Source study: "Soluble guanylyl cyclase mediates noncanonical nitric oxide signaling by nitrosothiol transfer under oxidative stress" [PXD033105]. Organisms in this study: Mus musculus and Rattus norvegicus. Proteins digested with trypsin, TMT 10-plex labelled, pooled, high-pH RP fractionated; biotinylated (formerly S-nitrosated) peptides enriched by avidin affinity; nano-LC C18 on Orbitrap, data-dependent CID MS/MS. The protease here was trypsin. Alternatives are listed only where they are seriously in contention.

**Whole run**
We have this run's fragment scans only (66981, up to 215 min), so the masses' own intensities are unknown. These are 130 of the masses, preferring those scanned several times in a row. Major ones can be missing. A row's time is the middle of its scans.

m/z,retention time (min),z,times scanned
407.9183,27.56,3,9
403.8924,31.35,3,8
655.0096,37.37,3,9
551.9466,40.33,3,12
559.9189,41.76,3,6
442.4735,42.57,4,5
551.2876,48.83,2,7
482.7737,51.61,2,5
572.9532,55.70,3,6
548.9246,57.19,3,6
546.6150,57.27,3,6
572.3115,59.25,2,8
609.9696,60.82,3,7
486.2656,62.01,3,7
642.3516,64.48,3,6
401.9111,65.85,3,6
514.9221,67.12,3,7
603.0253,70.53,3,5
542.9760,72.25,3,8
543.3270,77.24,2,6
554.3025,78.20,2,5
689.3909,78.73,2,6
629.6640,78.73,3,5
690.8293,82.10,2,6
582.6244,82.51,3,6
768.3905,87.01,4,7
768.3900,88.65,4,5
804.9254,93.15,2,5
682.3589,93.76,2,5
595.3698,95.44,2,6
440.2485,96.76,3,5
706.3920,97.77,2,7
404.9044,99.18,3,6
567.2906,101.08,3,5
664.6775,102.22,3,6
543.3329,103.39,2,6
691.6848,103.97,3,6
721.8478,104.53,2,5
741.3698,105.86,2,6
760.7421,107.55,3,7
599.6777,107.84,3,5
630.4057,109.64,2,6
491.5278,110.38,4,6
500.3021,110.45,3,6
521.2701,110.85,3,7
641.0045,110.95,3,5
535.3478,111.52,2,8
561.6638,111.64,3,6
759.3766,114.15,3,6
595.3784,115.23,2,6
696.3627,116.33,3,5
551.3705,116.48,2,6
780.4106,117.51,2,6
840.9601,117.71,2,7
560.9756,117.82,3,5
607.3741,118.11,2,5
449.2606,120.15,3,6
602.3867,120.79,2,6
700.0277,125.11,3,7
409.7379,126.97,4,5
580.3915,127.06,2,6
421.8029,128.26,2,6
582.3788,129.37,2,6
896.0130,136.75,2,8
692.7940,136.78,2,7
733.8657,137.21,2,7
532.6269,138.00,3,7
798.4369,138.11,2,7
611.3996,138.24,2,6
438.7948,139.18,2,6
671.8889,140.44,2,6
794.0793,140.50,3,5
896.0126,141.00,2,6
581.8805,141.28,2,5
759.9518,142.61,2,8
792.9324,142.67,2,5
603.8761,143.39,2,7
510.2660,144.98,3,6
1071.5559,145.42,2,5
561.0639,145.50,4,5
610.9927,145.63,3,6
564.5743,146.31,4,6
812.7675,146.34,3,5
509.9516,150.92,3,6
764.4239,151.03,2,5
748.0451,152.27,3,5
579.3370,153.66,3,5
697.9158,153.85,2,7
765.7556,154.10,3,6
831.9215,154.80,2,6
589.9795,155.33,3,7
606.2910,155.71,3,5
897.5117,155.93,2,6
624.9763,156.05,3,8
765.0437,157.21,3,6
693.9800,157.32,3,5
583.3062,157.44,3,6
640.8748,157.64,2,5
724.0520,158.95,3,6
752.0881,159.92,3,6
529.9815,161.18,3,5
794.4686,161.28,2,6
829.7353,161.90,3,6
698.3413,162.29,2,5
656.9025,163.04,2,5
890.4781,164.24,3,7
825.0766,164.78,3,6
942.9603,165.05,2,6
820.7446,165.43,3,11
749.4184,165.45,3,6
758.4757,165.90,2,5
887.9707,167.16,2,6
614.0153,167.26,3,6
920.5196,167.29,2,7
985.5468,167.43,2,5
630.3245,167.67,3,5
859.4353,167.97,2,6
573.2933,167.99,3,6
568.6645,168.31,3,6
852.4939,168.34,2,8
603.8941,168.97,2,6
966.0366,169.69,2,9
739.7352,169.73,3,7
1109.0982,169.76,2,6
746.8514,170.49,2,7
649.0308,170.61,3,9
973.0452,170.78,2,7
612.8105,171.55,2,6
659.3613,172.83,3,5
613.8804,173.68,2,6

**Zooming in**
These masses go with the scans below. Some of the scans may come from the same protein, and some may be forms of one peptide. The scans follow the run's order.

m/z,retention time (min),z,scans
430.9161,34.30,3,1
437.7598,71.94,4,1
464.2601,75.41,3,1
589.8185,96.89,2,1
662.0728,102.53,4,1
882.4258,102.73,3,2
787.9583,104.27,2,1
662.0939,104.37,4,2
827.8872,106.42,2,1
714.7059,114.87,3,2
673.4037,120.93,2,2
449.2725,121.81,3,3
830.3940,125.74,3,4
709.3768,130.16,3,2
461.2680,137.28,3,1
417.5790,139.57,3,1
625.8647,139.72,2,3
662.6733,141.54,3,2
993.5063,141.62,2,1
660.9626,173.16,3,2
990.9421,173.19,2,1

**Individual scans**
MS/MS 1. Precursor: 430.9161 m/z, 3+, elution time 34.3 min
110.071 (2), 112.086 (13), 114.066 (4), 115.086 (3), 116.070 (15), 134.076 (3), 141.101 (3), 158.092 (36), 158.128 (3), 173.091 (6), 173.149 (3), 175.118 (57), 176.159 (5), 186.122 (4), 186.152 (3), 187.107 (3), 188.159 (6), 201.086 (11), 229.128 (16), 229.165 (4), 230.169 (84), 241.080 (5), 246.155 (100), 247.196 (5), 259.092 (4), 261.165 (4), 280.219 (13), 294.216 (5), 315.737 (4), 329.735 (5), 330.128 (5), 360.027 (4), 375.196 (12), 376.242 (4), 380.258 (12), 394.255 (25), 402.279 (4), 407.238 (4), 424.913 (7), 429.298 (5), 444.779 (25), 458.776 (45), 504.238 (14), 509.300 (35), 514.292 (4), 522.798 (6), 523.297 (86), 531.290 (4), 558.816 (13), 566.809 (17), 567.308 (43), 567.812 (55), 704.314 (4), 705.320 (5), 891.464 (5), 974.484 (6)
Labelled peaks: 246.155 is y_2 | 523.297 is b_5++ | 230.169 is cleaved tag | 175.118 is y_1 | 458.776 is b_4++ | 158.092 is y_1-NH3 | 394.255 is b_3++ | 229.128 is y_2-NH3 | 504.238 is y_4 | 558.816 is b_6++ | 112.086 is imm(R-NH3) | 375.196 is y_3 | 201.086 is internal AE | 424.913 is parent-H2O+++ | 173.091 is internal AE-CO | 241.080 is internal EE-H2O | 329.735 is b_2++ | 330.128 is internal AEE | 294.216 is b_1++ | 514.292 is b_5-H2O++ | 704.314 is y_6 | 259.092 is internal EE
Plausible peptides:
1. (tmt)-K(tmt)AEEEAR [very strong]
From: Nexilin (Nexn, Q9Z2J4, Rattus norvegicus)

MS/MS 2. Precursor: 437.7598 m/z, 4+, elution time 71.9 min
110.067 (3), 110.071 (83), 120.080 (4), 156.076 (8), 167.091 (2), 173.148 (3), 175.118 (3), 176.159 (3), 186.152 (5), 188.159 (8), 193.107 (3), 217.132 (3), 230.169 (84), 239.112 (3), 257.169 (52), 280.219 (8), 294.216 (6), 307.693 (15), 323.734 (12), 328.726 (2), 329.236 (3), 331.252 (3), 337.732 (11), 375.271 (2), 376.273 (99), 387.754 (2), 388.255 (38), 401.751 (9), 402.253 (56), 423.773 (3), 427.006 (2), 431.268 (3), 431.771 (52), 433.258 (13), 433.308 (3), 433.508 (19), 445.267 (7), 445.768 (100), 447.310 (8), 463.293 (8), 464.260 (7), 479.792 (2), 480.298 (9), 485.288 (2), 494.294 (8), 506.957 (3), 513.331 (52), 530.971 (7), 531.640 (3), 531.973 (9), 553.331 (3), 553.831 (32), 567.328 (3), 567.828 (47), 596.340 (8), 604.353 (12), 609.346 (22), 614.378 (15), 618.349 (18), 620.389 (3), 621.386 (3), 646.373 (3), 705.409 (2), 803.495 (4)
Labelled peaks: 445.768 is b_4++ | 376.273 is y_1 | 230.169 is cleaved tag | 110.071 is imm(H) | 402.253 is b_3++ | 513.331 is y_2 | 257.169 is y_2++ | 567.828 is b_6++ | 609.346 is b_7-H2O++ | 433.508 is parent-NH3++++ | 618.349 is b_7++ | 307.693 is y_3++ | 614.378 is y_3 | 433.258 is parent-H2O++++ | 337.732 is b_2++ | 494.294 is b_5++ | 464.260 is y_6-H2O++ | 294.216 is b_1++ | 120.080 is imm(F) | 803.495 is b_3 | 239.112 is internal TH | 485.288 is b_5-H2O++ | 328.726 is b_2-H2O++
Plausible peptides:
1. (tmt)-K(tmt)SESPFTHK(tmt) [very strong]
From: Nexilin (Nexn, Q9Z2J4, Rattus norvegicus)

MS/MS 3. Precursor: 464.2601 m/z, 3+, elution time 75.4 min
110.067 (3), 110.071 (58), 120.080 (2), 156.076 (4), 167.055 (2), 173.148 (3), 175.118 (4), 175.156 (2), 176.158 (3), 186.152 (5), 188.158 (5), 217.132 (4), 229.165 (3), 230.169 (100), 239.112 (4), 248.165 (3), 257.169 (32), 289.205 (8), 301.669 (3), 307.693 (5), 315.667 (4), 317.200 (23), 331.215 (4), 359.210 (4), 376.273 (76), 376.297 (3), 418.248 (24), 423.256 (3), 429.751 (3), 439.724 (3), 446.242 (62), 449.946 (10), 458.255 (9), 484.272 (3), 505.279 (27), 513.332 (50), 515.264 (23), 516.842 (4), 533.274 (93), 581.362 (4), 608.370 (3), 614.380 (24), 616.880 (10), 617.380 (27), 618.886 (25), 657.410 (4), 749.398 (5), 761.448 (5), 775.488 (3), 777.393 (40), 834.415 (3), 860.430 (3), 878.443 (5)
Relative to scan 2, the neutral mass is about 357.25 Da lighter. The peaks in common include scan 2's y_1, y_2, y_2++, y_3 and y_3++. Moved by the same mass: that scan's b_3 to 446.242 (b_2 here).
Labelled peaks: 230.169 is cleaved tag | 533.274 is b_3 | 376.273 is y_1 | 446.242 is b_2 | 110.071 is imm(H) | 513.332 is y_2 | 777.393 is b_5 | 257.169 is y_2++ | 505.279 is a_3 | 614.380 is y_3 | 418.248 is a_2 | 317.200 is b_1 | 515.264 is b_3-H2O | 458.255 is parent-H2O+++ | 289.205 is a_1 | 761.448 is y_4 | 878.443 is b_6 | 307.693 is y_3++ | 749.398 is a_5 | 239.112 is internal TH | 860.430 is b_6-H2O | 429.751 is y_5++ | 120.080 is imm(F)
Plausible peptides:
1. (tmt)-SESPFTHK(tmt) [very strong]
From: Nexilin (Nexn, Q9Z2J4, Rattus norvegicus)

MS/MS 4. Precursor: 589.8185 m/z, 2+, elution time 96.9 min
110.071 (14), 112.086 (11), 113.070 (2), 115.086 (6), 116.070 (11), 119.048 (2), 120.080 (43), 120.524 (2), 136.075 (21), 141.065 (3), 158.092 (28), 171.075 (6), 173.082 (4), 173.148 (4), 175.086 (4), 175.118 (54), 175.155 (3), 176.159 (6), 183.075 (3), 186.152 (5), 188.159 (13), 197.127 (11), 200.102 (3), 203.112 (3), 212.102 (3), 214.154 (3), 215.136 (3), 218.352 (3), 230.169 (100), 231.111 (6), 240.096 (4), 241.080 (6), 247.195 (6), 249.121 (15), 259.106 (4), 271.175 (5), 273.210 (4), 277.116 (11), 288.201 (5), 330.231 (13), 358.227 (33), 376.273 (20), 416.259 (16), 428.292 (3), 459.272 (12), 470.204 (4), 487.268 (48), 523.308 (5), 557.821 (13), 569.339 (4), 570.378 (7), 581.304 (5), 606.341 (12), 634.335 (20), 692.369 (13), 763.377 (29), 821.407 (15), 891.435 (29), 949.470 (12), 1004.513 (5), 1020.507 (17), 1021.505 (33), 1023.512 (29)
Labelled peaks: 230.169 is cleaved tag | 175.118 is y_1 | 487.268 is b_2 | 120.080 is imm(F) | 358.227 is b_1 | 763.377 is b_4 | 891.435 is b_5 | 158.092 is y_1-NH3 | 634.335 is b_3 | 416.259 is y_3 | 821.407 is y_6 | 249.121 is internal EF-CO | 692.369 is y_5 | 330.231 is a_1 | 459.272 is a_2 | 606.341 is a_3 | 112.086 is imm(R-NH3) | 277.116 is internal EF | 288.201 is y_2 | 581.304 is parent-NH3++ | 1004.513 is b_6 | 271.175 is y_2-NH3 | 259.106 is internal EF-H2O
Plausible peptides:
1. (tmt)-QEFEQLR [very strong]
From: Nexilin (Nexn, Q9Z2J4, Rattus norvegicus)

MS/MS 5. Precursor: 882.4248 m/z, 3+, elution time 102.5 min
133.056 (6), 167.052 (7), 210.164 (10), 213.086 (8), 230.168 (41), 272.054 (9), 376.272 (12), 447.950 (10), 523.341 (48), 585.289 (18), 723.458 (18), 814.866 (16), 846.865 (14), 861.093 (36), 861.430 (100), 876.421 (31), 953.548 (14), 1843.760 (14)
Labelled peaks: 861.430 is parent-CH4SO+++ 13C | 523.341 is y_2 | 230.168 is cleaved tag | 861.093 is parent-CH4SO+++ | 876.421 is parent-H2O+++ | 723.458 is y_4 | 846.865 is b_12++ | 953.548 is y_6 | 376.272 is y_1
Plausible peptides:
1. (tmt)-RNM(ox)VNEEDESQDTETVFK(tmt) [weak]
From: Nexilin (Nexn, Q9Z2J4, Rattus norvegicus), if the peptide is right

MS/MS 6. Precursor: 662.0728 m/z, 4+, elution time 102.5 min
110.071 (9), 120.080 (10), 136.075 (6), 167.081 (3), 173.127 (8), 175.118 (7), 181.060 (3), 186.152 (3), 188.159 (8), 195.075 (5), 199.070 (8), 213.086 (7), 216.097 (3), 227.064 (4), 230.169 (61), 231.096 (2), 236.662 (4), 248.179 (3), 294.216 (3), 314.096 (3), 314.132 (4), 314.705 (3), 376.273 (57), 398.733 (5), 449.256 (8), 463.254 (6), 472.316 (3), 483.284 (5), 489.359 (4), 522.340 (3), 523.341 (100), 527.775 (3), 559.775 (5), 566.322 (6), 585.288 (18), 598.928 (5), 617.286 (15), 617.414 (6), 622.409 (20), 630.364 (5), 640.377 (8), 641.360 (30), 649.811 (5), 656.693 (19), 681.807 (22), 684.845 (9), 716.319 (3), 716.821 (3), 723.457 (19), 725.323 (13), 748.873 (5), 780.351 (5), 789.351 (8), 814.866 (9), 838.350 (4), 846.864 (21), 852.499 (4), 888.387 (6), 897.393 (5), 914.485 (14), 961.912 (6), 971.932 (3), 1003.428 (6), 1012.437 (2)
Labelled peaks: 523.341 is y_2 | 230.169 is cleaved tag | 376.273 is y_1 | 681.807 is b_9++ | 846.864 is b_12++ | 622.409 is y_3 | 723.457 is y_4 | 617.286 is b_8++ | 725.323 is b_10++ | 120.080 is imm(F) | 789.351 is b_11++ | 213.086 is internal TE-H2O | 1003.428 is b_15-H2O++ | 961.912 is b_14++ | 888.387 is b_13-H2O++ | 483.284 is b_2-NH3 | 559.775 is b_7++ | 780.351 is b_11-H2O++ | 897.393 is b_13++ | 852.499 is y_5 | 838.350 is b_12-NH3++ | 716.821 is b_10-H2O++ 13C | 216.097 is internal SQ | 716.319 is b_10-H2O++ | 472.316 is a_2 | 231.096 is internal TE | 1012.437 is b_15++
Plausible peptides:
1. (tmt)-RNM(ox)VNEEDESQDTETVFK(tmt) [very strong]
From: Nexilin (Nexn, Q9Z2J4, Rattus norvegicus)

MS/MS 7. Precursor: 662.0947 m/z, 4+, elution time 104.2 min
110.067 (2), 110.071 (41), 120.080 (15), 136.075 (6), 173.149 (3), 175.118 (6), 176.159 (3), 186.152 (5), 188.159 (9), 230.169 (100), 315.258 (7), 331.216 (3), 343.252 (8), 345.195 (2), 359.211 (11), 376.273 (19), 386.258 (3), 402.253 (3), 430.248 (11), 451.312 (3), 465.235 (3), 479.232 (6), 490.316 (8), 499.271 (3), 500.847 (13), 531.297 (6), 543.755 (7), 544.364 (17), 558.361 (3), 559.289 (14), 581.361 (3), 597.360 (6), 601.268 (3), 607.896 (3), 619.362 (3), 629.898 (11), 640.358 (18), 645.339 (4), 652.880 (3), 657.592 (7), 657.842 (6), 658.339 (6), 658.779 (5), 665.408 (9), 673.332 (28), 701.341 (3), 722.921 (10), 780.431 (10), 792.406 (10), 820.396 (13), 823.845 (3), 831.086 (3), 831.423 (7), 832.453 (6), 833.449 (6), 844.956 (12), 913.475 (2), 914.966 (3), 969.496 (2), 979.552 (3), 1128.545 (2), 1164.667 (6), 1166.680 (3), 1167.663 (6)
Labelled peaks: 230.169 is cleaved tag | 110.071 is imm(H) | 673.332 is b_4 | 376.273 is y_1 | 544.364 is y_3 | 120.080 is imm(F) | 559.289 is b_3 | 500.847 is y_5++ | 820.396 is b_5 | 844.956 is y_11++ | 359.211 is b_1 | 430.248 is b_2 | 780.431 is y_10++ | 722.921 is y_9++ | 792.406 is a_5 | 665.408 is y_8++ | 543.755 is b_7++ | 657.592 is parent-H2O++++ | 658.339 is y_13+++ | 657.842 is parent-NH3++++ | 531.297 is a_3 | 479.232 is b_6++ | 658.779 is b_9++ | 645.339 is a_4 | 607.896 is y_7++ | 701.341 is b_14+++ | 331.216 is a_1 | 558.361 is y_6++ | 451.312 is y_4++ | 601.268 is b_8++ | 402.253 is a_2 | 913.475 is y_12++
Plausible peptides:
1. (tmt)-EAENFHEDDDVDVK(tmt)PAK(tmt) [very strong]
From: Nexilin (Nexn, Q9Z2J4, Rattus norvegicus)

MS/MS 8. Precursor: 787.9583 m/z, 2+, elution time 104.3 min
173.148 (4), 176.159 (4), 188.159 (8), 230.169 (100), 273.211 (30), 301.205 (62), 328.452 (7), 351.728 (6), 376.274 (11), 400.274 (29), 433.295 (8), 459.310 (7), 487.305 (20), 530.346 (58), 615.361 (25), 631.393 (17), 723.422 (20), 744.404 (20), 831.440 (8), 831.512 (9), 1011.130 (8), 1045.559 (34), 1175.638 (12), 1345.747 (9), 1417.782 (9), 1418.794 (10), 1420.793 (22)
Labelled peaks: 230.169 is cleaved tag | 301.205 is b_1 | 530.346 is y_3 | 1045.559 is b_8 | 273.211 is a_1 | 400.274 is b_2 | 615.361 is b_4 | 744.404 is b_5 | 487.305 is b_3 | 631.393 is y_4 | 1175.638 is y_9 | 376.274 is y_1 | 831.512 is y_6 | 433.295 is y_2 | 831.440 is b_6 | 459.310 is a_3
Plausible peptides:
1. (tmt)-AVSQESLTPGK(tmt) [very strong]
From: Nexilin (Nexn, Q9Z2J4, Rattus norvegicus)

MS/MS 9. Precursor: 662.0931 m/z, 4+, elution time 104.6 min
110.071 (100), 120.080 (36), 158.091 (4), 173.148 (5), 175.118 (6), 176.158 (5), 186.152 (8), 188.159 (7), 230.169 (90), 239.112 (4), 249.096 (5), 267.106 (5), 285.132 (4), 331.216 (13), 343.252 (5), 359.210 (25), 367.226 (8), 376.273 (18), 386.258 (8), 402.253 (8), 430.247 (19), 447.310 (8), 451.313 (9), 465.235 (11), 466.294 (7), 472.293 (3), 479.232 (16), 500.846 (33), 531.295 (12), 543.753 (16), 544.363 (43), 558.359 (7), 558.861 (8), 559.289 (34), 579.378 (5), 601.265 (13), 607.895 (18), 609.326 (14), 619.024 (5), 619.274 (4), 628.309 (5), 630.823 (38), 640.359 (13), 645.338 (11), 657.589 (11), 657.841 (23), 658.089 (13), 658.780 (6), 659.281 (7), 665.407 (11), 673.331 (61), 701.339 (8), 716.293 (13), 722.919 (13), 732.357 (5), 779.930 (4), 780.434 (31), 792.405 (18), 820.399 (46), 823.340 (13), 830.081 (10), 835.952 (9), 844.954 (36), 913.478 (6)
The same precursor as scan 7 and at about the same time. Shared peaks include scan 7's y_5++, y_6++, y_7++, y_8++, y_9++, y_10++, y_11++ and y_12++.
Labelled peaks: 110.071 is imm(H) | 230.169 is cleaved tag | 673.331 is b_4 | 820.399 is b_5 | 544.363 is y_3 | 120.080 is imm(F) | 844.954 is y_11++ | 559.289 is b_3 | 500.846 is y_5++ | 780.434 is y_10++ | 359.210 is b_1 | 657.841 is parent-NH3++++ | 430.247 is b_2 | 376.273 is y_1 | 607.895 is y_7++ | 792.405 is a_5 | 543.753 is b_7++ | 479.232 is b_6++ | 609.326 is y_12+++ | 823.340 is b_12++ | 658.089 is parent-NH3++++ 13C | 722.919 is y_9++ | 601.265 is b_8++ | 716.293 is b_10++ | 331.216 is a_1 | 531.295 is a_3 | 657.589 is parent-H2O++++ | 665.407 is y_8++ | 645.338 is a_4 | 451.313 is y_4++ | 835.952 is y_11-H2O++ | 447.310 is y_2 | 558.861 is y_6++ 13C | 701.339 is b_14+++ | 402.253 is a_2 | 558.359 is y_6++ | 659.281 is b_9++ 13C | 913.478 is y_12++ | 658.780 is b_9++ | 249.096 is internal HE-H2O | 267.106 is internal HE | 239.112 is internal HE-CO | 285.132 is internal FH
Plausible peptides:
1. (tmt)-EAENFHEDDDVDVK(tmt)PAK(tmt) [very strong]
From: Nexilin (Nexn, Q9Z2J4, Rattus norvegicus)

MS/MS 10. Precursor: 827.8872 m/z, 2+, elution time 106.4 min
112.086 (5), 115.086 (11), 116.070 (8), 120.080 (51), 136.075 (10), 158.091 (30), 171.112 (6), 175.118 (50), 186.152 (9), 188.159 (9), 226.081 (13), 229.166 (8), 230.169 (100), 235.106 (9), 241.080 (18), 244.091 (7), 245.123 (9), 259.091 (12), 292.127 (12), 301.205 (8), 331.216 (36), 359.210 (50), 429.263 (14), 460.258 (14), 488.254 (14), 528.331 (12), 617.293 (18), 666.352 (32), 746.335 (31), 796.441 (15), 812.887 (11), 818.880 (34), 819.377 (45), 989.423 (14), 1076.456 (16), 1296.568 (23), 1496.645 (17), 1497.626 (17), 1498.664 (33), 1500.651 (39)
Labelled peaks: 230.169 is cleaved tag | 120.080 is imm(F) | 175.118 is y_1 | 359.210 is b_1 | 819.377 is parent-NH3++ | 331.216 is a_1 | 818.880 is parent-H2O++ | 666.352 is y_6 | 746.335 is b_4 | 158.091 is y_1-NH3 | 1296.568 is y_11 | 241.080 is internal EE-H2O | 617.293 is b_3 | 1076.456 is b_7 | 460.258 is a_2 | 488.254 is b_2 | 989.423 is b_6 | 226.081 is internal EN-H2O | 292.127 is internal SFG | 259.091 is internal EE | 245.123 is y_2-NH3 | 235.106 is internal SF | 244.091 is internal EN | 171.112 is internal GL | 112.086 is imm(R-NH3)
Plausible peptides:
1. (tmt)-EEEENESFGLSR [very strong]
From: Nexilin (Nexn, Q9Z2J4, Rattus norvegicus)

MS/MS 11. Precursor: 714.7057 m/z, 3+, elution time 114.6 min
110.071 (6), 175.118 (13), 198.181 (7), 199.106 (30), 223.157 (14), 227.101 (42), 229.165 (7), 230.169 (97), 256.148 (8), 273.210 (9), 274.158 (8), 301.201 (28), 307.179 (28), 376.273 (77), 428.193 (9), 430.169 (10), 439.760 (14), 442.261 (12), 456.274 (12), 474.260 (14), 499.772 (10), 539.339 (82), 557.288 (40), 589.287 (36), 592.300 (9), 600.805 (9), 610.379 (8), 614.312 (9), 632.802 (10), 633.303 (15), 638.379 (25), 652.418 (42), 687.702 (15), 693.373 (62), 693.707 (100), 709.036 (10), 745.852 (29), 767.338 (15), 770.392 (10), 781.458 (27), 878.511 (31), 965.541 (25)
Labelled peaks: 693.707 is parent-CH4SO+++ 13C | 230.169 is cleaved tag | 539.339 is y_2 | 376.273 is y_1 | 693.373 is parent-CH4SO+++ | 652.418 is y_3 | 589.287 is b_8++ | 878.511 is y_5 | 745.852 is b_11++ | 781.458 is y_4 | 965.541 is y_6 | 633.303 is b_9++ 13C | 439.760 is y_5++ | 474.260 is b_6++ | 456.274 is b_2-NH3 | 632.802 is b_9++ | 709.036 is parent-NH3+++
Plausible peptides:
1. (tmt)-RSM(ox)VLDDDSPEIYK(tmt) [very strong]
From: Nexilin (Nexn, Q9Z2J4, Rattus norvegicus)

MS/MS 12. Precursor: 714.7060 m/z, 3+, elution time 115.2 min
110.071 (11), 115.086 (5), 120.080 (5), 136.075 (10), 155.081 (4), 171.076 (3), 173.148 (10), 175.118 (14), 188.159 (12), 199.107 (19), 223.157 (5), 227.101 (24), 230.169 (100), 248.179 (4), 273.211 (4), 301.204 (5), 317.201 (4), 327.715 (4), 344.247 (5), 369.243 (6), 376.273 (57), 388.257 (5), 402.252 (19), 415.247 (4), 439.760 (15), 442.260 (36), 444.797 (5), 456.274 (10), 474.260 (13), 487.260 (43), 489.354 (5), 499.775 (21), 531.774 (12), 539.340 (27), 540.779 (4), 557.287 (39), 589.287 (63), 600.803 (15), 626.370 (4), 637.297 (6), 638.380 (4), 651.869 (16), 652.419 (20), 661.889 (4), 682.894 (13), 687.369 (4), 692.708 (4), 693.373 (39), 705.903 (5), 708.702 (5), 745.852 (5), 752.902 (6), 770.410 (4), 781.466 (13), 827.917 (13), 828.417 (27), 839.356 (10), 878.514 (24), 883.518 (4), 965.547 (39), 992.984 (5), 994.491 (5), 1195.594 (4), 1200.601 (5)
The same precursor as scan 11. Recurring here: that scan's b_11++, y_1, y_2, y_3, y_4, y_5, y_5++ and y_6.
Labelled peaks: 230.169 is cleaved tag | 589.287 is b_8++ | 376.273 is y_1 | 965.547 is y_6 | 693.373 is parent-CH4SO+++ | 539.340 is y_2 | 878.514 is y_5 | 652.419 is y_3 | 439.760 is y_5++ | 781.466 is y_4 | 474.260 is b_6++ | 531.774 is b_7++ | 136.075 is imm(Y) | 456.274 is b_2-NH3 | 745.852 is b_11++ | 708.702 is parent-H2O+++ | 1200.601 is b_9-CH4SO | 1195.594 is y_8 | 883.518 is b_6-CH4SO
Plausible peptides:
1. (tmt)-RSM(ox)VLDDDSPEIYK(tmt) [very strong]
From: Nexilin (Nexn, Q9Z2J4, Rattus norvegicus)

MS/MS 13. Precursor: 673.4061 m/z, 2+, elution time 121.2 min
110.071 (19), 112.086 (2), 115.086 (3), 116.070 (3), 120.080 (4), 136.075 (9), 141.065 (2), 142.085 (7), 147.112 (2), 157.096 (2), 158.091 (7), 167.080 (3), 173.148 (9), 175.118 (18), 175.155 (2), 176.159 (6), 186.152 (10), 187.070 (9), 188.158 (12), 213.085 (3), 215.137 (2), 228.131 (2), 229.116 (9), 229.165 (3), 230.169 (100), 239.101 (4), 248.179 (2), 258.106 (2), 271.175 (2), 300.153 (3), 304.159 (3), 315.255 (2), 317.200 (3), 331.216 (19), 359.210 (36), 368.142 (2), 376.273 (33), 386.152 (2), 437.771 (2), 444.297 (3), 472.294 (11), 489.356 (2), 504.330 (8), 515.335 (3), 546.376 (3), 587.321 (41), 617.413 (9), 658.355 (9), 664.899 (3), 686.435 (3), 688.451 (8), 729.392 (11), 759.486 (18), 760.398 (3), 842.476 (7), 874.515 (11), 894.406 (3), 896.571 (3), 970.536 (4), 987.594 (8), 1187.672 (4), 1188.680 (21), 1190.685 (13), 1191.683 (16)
Labelled peaks: 230.169 is cleaved tag | 587.321 is b_3 | 359.210 is b_1 | 376.273 is y_1 | 331.216 is a_1 | 759.486 is y_5 | 729.392 is b_5 | 874.515 is y_6 | 472.294 is b_2 | 187.070 is internal DA | 617.413 is y_3 | 658.355 is b_4 | 229.116 is internal ID | 987.594 is y_7 | 504.330 is y_2 | 688.451 is y_4 | 842.476 is b_6 | 970.536 is b_7 | 300.153 is internal IDA | 444.297 is a_2 | 258.106 is internal DAA
Plausible peptides:
1. (tmt)-EIDAALQK(tmt) [very strong]
From: Nexilin (Nexn, Q9Z2J4, Rattus norvegicus)

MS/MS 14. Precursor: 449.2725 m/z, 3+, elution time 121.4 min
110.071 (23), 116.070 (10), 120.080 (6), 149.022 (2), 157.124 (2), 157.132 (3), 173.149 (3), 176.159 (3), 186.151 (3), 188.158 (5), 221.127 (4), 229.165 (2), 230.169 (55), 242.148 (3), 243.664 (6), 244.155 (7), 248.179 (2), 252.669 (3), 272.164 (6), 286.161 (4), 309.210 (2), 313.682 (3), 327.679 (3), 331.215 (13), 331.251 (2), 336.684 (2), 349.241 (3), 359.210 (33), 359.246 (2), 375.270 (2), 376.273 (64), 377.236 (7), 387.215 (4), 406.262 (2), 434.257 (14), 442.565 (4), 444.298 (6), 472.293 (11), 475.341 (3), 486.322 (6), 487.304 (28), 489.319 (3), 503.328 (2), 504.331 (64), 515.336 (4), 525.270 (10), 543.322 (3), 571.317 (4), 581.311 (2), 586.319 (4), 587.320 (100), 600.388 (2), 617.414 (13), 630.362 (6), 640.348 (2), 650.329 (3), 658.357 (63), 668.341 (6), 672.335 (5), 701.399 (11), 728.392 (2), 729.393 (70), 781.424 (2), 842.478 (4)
Same neutral mass as scan 13, at another charge and at about the same time. Recurring here: scan 13's b_2, b_3, b_4, b_5, b_6, y_1, y_2 and y_3.
Labelled peaks: 587.320 is b_3 | 729.393 is b_5 | 376.273 is y_1 | 504.331 is y_2 | 658.357 is b_4 | 230.169 is cleaved tag | 359.210 is b_1 | 487.304 is y_2-NH3 | 331.215 is a_1 | 617.414 is y_3 | 472.293 is b_2 | 701.399 is a_5 | 244.155 is y_2-NH3++ | 486.322 is y_2-H2O | 630.362 is a_4 | 444.298 is a_2 | 842.478 is b_6 | 242.148 is internal LQ | 252.669 is y_2++ | 359.246 is y_1-NH3 | 309.210 is y_3++ | 640.348 is b_4-H2O | 600.388 is y_3-NH3
Plausible peptides:
1. (tmt)-EIDAALQK(tmt) [very strong]
From: Nexilin (Nexn, Q9Z2J4, Rattus norvegicus)

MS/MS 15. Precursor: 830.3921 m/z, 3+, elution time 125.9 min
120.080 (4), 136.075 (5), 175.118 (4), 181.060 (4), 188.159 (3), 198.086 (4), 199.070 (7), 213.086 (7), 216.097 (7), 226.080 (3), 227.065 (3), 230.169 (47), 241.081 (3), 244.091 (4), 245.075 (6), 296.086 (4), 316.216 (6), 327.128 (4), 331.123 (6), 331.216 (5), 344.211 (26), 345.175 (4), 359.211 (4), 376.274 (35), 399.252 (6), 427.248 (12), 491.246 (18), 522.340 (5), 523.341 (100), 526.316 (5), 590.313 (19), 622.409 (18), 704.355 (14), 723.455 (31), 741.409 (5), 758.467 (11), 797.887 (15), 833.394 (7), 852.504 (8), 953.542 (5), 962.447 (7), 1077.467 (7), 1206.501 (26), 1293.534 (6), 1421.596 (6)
Against scan 6, this peptide measures about 156.11 Da lighter. Shared peaks include that scan's y_1, y_2, y_3, y_4 and y_5.
Labelled peaks: 523.341 is y_2 | 230.169 is cleaved tag | 376.274 is y_1 | 723.455 is y_4 | 1206.501 is b_8 | 344.211 is b_1 | 590.313 is b_3 | 491.246 is b_2 | 622.409 is y_3 | 704.355 is b_4 | 427.248 is b_2-CH4SO | 852.504 is y_5 | 216.097 is internal SQ | 962.447 is b_6 | 833.394 is b_5 | 1077.467 is b_7 | 331.123 is internal SQD | 1293.534 is b_9 | 1421.596 is b_10 | 316.216 is a_1 | 245.075 is internal ED | 526.316 is b_3-CH4SO | 953.542 is y_6 | 244.091 is internal NE | 198.086 is internal SQ-H2O | 120.080 is imm(F) | 226.080 is internal NE-H2O | 227.065 is internal ED-H2O
Plausible peptides:
1. (tmt)-NM(ox)VNEEDESQDTETVFK(tmt) [very strong]
From: Nexilin (Nexn, Q9Z2J4, Rattus norvegicus)

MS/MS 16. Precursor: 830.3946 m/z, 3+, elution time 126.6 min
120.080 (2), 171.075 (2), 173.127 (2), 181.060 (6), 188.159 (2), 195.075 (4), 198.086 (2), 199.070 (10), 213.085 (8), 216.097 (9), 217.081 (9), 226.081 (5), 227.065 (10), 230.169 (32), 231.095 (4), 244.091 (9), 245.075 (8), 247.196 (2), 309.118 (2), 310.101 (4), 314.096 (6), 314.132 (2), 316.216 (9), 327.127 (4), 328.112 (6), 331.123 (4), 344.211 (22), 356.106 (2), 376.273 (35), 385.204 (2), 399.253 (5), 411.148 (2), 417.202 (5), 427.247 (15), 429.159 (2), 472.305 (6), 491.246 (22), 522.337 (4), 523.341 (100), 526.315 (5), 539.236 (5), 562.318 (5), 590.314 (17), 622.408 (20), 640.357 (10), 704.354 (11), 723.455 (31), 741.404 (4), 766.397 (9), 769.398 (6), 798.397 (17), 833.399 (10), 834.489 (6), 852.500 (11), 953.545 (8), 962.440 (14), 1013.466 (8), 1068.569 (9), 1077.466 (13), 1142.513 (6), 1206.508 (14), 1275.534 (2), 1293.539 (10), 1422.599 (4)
Same precursor as scan 15. Recurring here: scan 15's b_8, b_9, y_1, y_2, y_3, y_4, y_5 and y_6.
Labelled peaks: 523.341 is y_2 | 376.273 is y_1 | 230.169 is cleaved tag | 723.455 is y_4 | 344.211 is b_1 | 491.246 is b_2 | 622.408 is y_3 | 590.314 is b_3 | 427.247 is b_2-CH4SO | 1206.508 is b_8 | 962.440 is b_6 | 1077.466 is b_7 | 704.354 is b_4 | 852.500 is y_5 | 1293.539 is b_9 | 640.357 is b_4-CH4SO | 833.399 is b_5 | 227.065 is internal ED-H2O | 199.070 is internal ES-H2O | 316.216 is a_1 | 1068.569 is y_7 | 216.097 is internal SQ | 244.091 is internal NE | 217.081 is internal ES | 953.545 is y_6 | 245.075 is internal ED | 1013.466 is b_7-CH4SO | 213.085 is internal TE-H2O | 769.398 is b_5-CH4SO | 834.489 is y_5-H2O | 1142.513 is b_8-CH4SO | 526.315 is b_3-CH4SO | 226.081 is internal NE-H2O | 562.318 is a_3 | 331.123 is internal SQD | 231.095 is internal TE | 198.086 is internal SQ-H2O | 1275.534 is b_9-H2O | 120.080 is imm(F)
Plausible peptides:
1. (tmt)-NM(ox)VNEEDESQDTETVFK(tmt) [very strong]
From: Nexilin (Nexn, Q9Z2J4, Rattus norvegicus)

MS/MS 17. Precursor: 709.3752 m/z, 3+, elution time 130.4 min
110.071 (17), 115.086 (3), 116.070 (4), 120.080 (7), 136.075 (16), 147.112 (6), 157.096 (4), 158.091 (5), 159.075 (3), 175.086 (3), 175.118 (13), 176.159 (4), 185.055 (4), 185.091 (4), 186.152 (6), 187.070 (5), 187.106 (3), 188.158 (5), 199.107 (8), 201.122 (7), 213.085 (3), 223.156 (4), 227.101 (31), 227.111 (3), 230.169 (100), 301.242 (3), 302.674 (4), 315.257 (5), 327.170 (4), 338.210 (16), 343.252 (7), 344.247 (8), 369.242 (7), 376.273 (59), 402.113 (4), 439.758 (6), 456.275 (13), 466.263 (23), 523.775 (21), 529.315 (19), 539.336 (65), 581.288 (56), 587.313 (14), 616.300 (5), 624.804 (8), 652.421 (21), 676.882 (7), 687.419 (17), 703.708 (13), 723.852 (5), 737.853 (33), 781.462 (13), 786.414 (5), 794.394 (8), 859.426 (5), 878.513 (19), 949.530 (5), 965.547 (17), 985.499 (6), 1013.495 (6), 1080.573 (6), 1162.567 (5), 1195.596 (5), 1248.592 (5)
Compared with scan 11, the neutral mass is about 15.99 Da lighter. Recurring here: scan 11's y_1, y_2, y_3, y_4, y_5, y_5++ and y_6. Shifted by that mass, divided by the ion's charge: that scan's b_6++ to 466.263, b_8++ to 581.288, b_9++ to 624.804, b_11++ to 737.853.
Labelled peaks: 230.169 is cleaved tag | 539.336 is y_2 | 376.273 is y_1 | 581.288 is b_8++ | 737.853 is b_11++ | 227.101 is internal PE | 466.263 is b_6++ | 652.421 is y_3 | 523.775 is b_7++ | 878.513 is y_5 | 965.547 is y_6 | 136.075 is imm(Y) | 587.313 is b_3-NH3 | 456.275 is b_2-NH3 | 781.462 is y_4 | 794.394 is b_12++ | 199.107 is internal PE-CO | 624.804 is b_9++ | 1080.573 is y_7 | 439.758 is y_5++ | 1195.596 is y_8 | 1248.592 is b_9 | 185.091 is internal SP | 302.674 is b_3++ | 157.096 is internal SP-CO
Plausible peptides:
1. (tmt)-RSMVLDDDSPEIYK(tmt) [very strong]
From: Nexilin (Nexn, Q9Z2J4, Rattus norvegicus)

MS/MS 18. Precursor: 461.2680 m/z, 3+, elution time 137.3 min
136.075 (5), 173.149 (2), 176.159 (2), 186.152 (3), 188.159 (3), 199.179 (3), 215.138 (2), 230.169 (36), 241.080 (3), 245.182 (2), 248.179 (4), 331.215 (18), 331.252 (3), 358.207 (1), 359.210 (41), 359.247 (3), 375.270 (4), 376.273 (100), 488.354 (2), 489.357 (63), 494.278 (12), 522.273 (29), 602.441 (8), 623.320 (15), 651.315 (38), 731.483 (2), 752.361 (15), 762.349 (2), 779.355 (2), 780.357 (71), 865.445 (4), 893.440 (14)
Labelled peaks: 376.273 is y_1 | 780.357 is b_4 | 489.357 is y_2 | 359.210 is b_1 | 651.315 is b_3 | 230.169 is cleaved tag | 522.273 is b_2 | 331.215 is a_1 | 752.361 is a_4 | 623.320 is a_3 | 893.440 is b_5 | 494.278 is a_2 | 602.441 is y_3 | 136.075 is imm(Y) | 865.445 is a_5 | 359.247 is y_1-NH3 | 731.483 is y_4 | 245.182 is y_2++ | 762.349 is b_4-H2O
Plausible peptides:
1. (tmt)-EYEELIK(tmt) [very strong]
From: Nexilin (Nexn, Q9Z2J4, Rattus norvegicus)

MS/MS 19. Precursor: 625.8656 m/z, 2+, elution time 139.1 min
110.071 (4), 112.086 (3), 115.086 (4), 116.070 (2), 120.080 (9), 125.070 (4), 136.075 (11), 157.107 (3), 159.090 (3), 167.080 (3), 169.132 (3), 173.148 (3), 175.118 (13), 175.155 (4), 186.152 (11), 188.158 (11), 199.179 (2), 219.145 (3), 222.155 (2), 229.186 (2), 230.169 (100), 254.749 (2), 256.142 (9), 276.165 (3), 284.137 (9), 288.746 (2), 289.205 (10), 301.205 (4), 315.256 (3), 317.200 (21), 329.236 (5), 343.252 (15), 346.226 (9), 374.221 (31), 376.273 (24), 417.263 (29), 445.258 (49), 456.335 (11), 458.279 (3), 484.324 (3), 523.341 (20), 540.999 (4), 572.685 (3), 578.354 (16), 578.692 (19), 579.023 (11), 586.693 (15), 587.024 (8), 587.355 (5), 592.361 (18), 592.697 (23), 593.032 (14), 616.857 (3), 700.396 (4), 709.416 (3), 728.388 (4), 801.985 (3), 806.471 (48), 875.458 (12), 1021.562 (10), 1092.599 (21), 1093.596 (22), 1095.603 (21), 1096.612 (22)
Labelled peaks: 230.169 is cleaved tag | 445.258 is b_3 | 806.471 is y_4 | 374.221 is b_2 | 417.263 is a_3 | 376.273 is y_1 | 317.200 is b_1 | 523.341 is y_2 | 875.458 is b_6 | 289.205 is a_1 | 120.080 is imm(F) | 346.226 is a_2 | 700.396 is a_5 | 728.388 is b_5 | 709.416 is y_3 | 616.857 is parent-H2O++ | 159.090 is imm(W)
Plausible peptides:
1. (tmt)-SGAPWFK(tmt) [very strong]
From: Nexilin (Nexn, Q9Z2J4, Rattus norvegicus)

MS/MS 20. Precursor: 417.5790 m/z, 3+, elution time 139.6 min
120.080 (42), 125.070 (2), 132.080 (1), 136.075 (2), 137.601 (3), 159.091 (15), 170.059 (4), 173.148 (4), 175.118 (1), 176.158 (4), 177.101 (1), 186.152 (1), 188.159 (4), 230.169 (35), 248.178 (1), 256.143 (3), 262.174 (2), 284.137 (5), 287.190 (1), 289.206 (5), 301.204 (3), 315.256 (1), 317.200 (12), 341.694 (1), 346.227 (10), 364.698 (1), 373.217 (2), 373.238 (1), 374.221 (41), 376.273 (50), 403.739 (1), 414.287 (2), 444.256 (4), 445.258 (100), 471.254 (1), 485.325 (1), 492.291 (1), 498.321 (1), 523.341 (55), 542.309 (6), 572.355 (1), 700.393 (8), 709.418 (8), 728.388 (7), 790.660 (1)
Same neutral mass as scan 19, at another charge and at about the same time. The peaks in common include that scan's b_1, b_2, b_3, b_5, y_1, y_2 and y_3.
Labelled peaks: 445.258 is b_3 | 523.341 is y_2 | 376.273 is y_1 | 120.080 is imm(F) | 374.221 is b_2 | 230.169 is cleaved tag | 159.091 is imm(W) | 317.200 is b_1 | 346.227 is a_2 | 700.393 is a_5 | 709.418 is y_3 | 728.388 is b_5 | 542.309 is b_4 | 289.206 is a_1 | 284.137 is internal PW | 256.143 is internal PW-CO | 262.174 is y_2++ | 403.739 is y_4++
Plausible peptides:
1. (tmt)-SGAPWFK(tmt) [very strong]
From: Nexilin (Nexn, Q9Z2J4, Rattus norvegicus)

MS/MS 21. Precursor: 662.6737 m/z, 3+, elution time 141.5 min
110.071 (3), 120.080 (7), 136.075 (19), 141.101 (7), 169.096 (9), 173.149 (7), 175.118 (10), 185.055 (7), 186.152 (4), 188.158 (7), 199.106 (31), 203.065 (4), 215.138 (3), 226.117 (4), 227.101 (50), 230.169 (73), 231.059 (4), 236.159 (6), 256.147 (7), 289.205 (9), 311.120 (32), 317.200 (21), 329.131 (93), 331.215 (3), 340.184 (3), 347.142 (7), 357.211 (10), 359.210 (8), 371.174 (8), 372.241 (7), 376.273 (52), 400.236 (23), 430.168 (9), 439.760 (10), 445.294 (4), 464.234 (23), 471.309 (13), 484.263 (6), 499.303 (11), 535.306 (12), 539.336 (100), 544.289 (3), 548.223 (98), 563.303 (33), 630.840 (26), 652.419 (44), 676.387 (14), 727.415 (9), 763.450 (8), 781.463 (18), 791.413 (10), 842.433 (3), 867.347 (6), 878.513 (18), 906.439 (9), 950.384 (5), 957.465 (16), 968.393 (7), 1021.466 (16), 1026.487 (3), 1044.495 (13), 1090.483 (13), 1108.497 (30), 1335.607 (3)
Against scan 11, the neutral mass is about 156.10 Da lighter. Shared peaks include that scan's y_1, y_2, y_3, y_4, y_5 and y_5++.
Labelled peaks: 539.336 is y_2 | 230.169 is cleaved tag | 376.273 is y_1 | 227.101 is internal PE | 652.419 is y_3 | 563.303 is b_3 | 199.106 is internal PE-CO | 1108.497 is b_8 | 464.234 is b_2 | 400.236 is b_2-CH4SO | 317.200 is b_1 | 136.075 is imm(Y) | 781.463 is y_4 | 878.513 is y_5 | 1021.466 is b_7 | 957.465 is b_7-CH4SO | 676.387 is b_4 | 1044.495 is b_8-CH4SO | 1090.483 is b_8-H2O | 535.306 is a_3 | 499.303 is b_3-CH4SO | 791.413 is b_5 | 439.760 is y_5++ | 289.205 is a_1 | 906.439 is b_6 | 727.415 is b_5-CH4SO | 763.450 is y_4-H2O | 185.055 is internal DS-H2O | 203.065 is internal DS | 231.059 is internal DD | 340.184 is internal PEI
Plausible peptides:
1. (tmt)-SM(ox)VLDDDSPEIYK(tmt) [very strong]
From: Nexilin (Nexn, Q9Z2J4, Rattus norvegicus)
Likely interfering peptide: (tmt)-EANSC(mmts)STPAGL [z=2] - 357.211 is y_4 | 544.289 is b_3 | 867.347 is b_6 | 968.393 is b_7

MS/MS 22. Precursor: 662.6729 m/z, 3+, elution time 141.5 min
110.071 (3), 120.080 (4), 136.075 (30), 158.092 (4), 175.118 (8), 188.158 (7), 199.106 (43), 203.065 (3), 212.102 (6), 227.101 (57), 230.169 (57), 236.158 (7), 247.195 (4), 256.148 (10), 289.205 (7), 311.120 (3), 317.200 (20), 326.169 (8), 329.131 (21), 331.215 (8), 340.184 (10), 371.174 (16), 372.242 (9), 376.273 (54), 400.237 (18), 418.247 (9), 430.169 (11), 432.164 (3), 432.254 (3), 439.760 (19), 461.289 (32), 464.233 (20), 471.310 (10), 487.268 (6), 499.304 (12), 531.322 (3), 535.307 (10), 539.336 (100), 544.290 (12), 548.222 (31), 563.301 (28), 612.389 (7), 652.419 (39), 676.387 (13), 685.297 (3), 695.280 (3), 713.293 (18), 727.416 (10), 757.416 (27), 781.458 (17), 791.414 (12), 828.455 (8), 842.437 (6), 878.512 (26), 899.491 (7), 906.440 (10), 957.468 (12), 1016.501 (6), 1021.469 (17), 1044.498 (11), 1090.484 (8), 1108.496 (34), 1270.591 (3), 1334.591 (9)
The same precursor as scan 21 and at about the same time. The peaks in common include scan 21's b_7, b_8, y_1, y_2, y_3, y_4, y_5 and y_5++.
Labelled peaks: 539.336 is y_2 | 230.169 is cleaved tag | 227.101 is internal PE | 376.273 is y_1 | 199.106 is internal PE-CO | 652.419 is y_3 | 1108.496 is b_8 | 136.075 is imm(Y) | 563.301 is b_3 | 878.512 is y_5 | 464.233 is b_2 | 317.200 is b_1 | 439.760 is y_5++ | 400.237 is b_2-CH4SO | 781.458 is y_4 | 1021.469 is b_7 | 676.387 is b_4 | 957.468 is b_7-CH4SO | 791.414 is b_5 | 499.304 is b_3-CH4SO | 1044.498 is b_8-CH4SO | 535.307 is a_3 | 727.416 is b_5-CH4SO | 906.440 is b_6 | 340.184 is internal PEI | 1334.591 is b_10 | 1090.484 is b_8-H2O | 289.205 is a_1 | 612.389 is b_4-CH4SO | 842.437 is b_6-CH4SO | 1270.591 is b_10-CH4SO | 203.065 is internal DS
Plausible peptides:
1. (tmt)-SM(ox)VLDDDSPEIYK(tmt) [very strong]
From: Nexilin (Nexn, Q9Z2J4, Rattus norvegicus)

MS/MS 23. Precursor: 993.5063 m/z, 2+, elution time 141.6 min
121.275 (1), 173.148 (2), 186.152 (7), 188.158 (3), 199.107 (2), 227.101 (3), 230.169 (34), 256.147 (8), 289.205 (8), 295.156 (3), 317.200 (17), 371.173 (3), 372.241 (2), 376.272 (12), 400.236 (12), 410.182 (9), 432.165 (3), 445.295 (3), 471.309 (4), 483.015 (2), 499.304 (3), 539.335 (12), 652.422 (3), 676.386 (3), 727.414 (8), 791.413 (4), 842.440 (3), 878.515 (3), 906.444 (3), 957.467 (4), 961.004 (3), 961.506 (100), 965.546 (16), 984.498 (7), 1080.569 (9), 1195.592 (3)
Same neutral mass as scan 22, in a different charge state and at about the same time. The peaks in common include that scan's b_1, b_4, b_5, b_6, y_1, y_2, y_3 and y_5.
Labelled peaks: 961.506 is parent-CH4SO++ | 230.169 is cleaved tag | 317.200 is b_1 | 965.546 is y_6 | 539.335 is y_2 | 376.272 is y_1 | 400.236 is b_2-CH4SO | 1080.569 is y_7 | 727.414 is b_5-CH4SO | 289.205 is a_1 | 984.498 is parent-H2O++ | 791.413 is b_5 | 957.467 is b_7-CH4SO | 878.515 is y_5 | 499.304 is b_3-CH4SO | 842.440 is b_6-CH4SO | 652.422 is y_3 | 1195.592 is y_8 | 676.386 is b_4 | 906.444 is b_6
Plausible peptides:
1. (tmt)-SM(ox)VLDDDSPEIYK(tmt) [very strong]
From: Nexilin (Nexn, Q9Z2J4, Rattus norvegicus)

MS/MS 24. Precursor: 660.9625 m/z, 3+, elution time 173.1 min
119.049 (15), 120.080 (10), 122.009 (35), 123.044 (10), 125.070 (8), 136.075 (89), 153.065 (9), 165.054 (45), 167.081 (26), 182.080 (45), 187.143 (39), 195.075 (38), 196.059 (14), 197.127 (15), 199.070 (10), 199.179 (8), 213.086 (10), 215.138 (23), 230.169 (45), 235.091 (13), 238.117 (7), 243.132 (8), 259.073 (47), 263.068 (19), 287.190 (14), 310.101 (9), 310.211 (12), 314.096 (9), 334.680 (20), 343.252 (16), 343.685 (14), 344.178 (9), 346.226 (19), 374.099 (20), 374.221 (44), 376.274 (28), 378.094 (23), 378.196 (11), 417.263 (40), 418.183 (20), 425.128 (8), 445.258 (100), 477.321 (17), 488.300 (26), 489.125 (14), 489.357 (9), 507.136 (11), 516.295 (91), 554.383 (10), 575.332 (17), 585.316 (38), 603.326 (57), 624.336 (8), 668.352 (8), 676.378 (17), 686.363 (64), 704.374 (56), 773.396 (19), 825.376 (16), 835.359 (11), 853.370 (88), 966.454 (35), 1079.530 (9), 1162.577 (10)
Labelled peaks: 445.258 is b_3 | 516.295 is b_4 | 136.075 is imm(Y) | 853.370 is b_7 | 686.363 is b_6-H2O | 603.326 is b_5 | 704.374 is b_6 | 230.169 is cleaved tag | 182.080 is y_1 | 374.221 is b_2 | 417.263 is a_3 | 187.143 is internal LT-CO | 585.316 is b_5-H2O | 966.454 is b_8 | 488.300 is a_4 | 378.094 is internal M(ox)DD | 215.138 is internal LT | 346.226 is a_2 | 263.068 is internal M(ox)D | 575.332 is a_5 | 676.378 is a_6 | 825.376 is a_7 | 197.127 is internal LT-H2O | 287.190 is b_1 | 835.359 is b_7-H2O | 507.136 is internal EM(ox)DD | 1162.577 is b_10-H2O | 344.178 is internal TIE | 1079.530 is b_9 | 243.132 is internal IE
Plausible peptides:
1. (tmt)-GSAASTC(mmts)ILTIEM(ox)DDY [very strong]
From: Nexilin (Nexn, Q9Z2J4, Rattus norvegicus)

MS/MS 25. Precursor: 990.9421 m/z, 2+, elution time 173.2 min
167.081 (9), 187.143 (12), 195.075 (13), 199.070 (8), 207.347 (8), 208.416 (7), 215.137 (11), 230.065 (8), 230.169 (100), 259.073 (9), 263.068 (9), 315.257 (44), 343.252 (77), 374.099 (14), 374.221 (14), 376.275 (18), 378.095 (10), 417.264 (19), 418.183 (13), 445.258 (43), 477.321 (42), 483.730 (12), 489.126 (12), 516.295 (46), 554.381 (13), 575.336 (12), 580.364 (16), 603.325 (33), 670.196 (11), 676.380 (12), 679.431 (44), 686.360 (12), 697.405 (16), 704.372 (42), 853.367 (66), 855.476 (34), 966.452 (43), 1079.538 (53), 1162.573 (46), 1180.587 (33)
Same neutral mass as scan 24, in a different charge state and at about the same time. The peaks in common include scan 24's b_2, b_3, b_4, b_5, b_6, b_7, b_8 and b_9.
Labelled peaks: 230.169 is cleaved tag | 853.367 is b_7 | 1079.538 is b_9 | 516.295 is b_4 | 1162.573 is b_10-H2O | 966.452 is b_8 | 445.258 is b_3 | 704.372 is b_6 | 1180.587 is b_10 | 603.325 is b_5 | 417.264 is a_3 | 374.221 is b_2 | 187.143 is internal LT-CO | 686.360 is b_6-H2O | 676.380 is a_6 | 670.196 is y_5-H2O | 215.137 is internal LT | 378.095 is internal M(ox)DD | 263.068 is internal M(ox)D
Plausible peptides:
1. (tmt)-GSAASTC(mmts)ILTIEM(ox)DDY [very strong]
From: Nexilin (Nexn, Q9Z2J4, Rattus norvegicus)

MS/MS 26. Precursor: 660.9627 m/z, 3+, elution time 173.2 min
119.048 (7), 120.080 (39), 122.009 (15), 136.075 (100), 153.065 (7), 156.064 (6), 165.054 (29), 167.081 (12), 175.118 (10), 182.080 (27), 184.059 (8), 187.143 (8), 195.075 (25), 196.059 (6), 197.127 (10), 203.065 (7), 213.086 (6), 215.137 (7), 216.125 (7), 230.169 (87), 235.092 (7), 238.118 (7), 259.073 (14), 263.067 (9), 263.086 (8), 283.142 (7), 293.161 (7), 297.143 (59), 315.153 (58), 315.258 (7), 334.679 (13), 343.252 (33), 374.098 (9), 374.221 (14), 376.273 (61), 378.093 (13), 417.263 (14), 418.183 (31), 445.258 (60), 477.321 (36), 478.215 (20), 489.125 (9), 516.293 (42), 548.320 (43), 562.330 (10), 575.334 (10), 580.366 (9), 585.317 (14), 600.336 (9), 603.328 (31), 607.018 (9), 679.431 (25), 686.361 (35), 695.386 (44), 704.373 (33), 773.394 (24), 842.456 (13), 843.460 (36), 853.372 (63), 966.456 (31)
The same precursor as scan 24 and at about the same time. Shared peaks include that scan's b_2, b_3, b_4, b_5, b_6, b_7, b_8 and y_1.
Labelled peaks: 136.075 is imm(Y) | 230.169 is cleaved tag | 853.372 is b_7 | 445.258 is b_3 | 516.293 is b_4 | 686.361 is b_6-H2O | 704.373 is b_6 | 603.328 is b_5 | 966.456 is b_8 | 182.080 is y_1 | 585.317 is b_5-H2O | 374.221 is b_2 | 417.263 is a_3 | 378.093 is internal M(ox)DD | 575.334 is a_5
Plausible peptides:
1. (tmt)-GSAASTC(mmts)ILTIEM(ox)DDY [very strong]
From: Nexilin (Nexn, Q9Z2J4, Rattus norvegicus)

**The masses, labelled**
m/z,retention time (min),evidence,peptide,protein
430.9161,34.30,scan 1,(tmt)-K(tmt)AEEEAR,Nexn
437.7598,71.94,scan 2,(tmt)-K(tmt)SESPFTHK(tmt),Nexn
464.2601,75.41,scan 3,(tmt)-SESPFTHK(tmt),Nexn
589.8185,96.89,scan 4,(tmt)-QEFEQLR,Nexn
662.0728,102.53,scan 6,(tmt)-RNM(ox)VNEEDESQDTETVFK(tmt),Nexn
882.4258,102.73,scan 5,(tmt)-RNM(ox)VNEEDESQDTETVFK(tmt) (uncertain),"Nexn, if the peptide is right"
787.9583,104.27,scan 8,(tmt)-AVSQESLTPGK(tmt),Nexn
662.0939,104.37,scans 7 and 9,(tmt)-EAENFHEDDDVDVK(tmt)PAK(tmt),Nexn
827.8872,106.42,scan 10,(tmt)-EEEENESFGLSR,Nexn
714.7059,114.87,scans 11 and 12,(tmt)-RSM(ox)VLDDDSPEIYK(tmt),Nexn
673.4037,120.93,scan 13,(tmt)-EIDAALQK(tmt),Nexn
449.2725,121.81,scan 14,(tmt)-EIDAALQK(tmt),Nexn
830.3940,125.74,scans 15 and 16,(tmt)-NM(ox)VNEEDESQDTETVFK(tmt),Nexn
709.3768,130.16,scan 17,(tmt)-RSMVLDDDSPEIYK(tmt),Nexn
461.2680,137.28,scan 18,(tmt)-EYEELIK(tmt),Nexn
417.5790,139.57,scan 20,(tmt)-SGAPWFK(tmt),Nexn
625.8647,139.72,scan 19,(tmt)-SGAPWFK(tmt),Nexn
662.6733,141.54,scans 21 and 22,(tmt)-SM(ox)VLDDDSPEIYK(tmt),Nexn
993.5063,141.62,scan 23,(tmt)-SM(ox)VLDDDSPEIYK(tmt),Nexn
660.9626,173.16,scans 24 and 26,(tmt)-GSAASTC(mmts)ILTIEM(ox)DDY,Nexn
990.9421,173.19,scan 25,(tmt)-GSAASTC(mmts)ILTIEM(ox)DDY,Nexn

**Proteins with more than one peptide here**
- Scans 1, 2, 3, 4, 6, 7, 8, 9, 10, 11, 12, 13, 14, 15, 16, 17, 18, 19, 20, 21, 22, 23, 24, 25 and 26: 15 peptides of Nexilin (Nexn, Q9Z2J4, Rattus norvegicus). These scans cover residues 266-283, 308-314, 329-353, 386-392, 398-416, 465-490, 526-533, 559-565 and 641-656 of its 656 residues. Scan 5 may belong here too.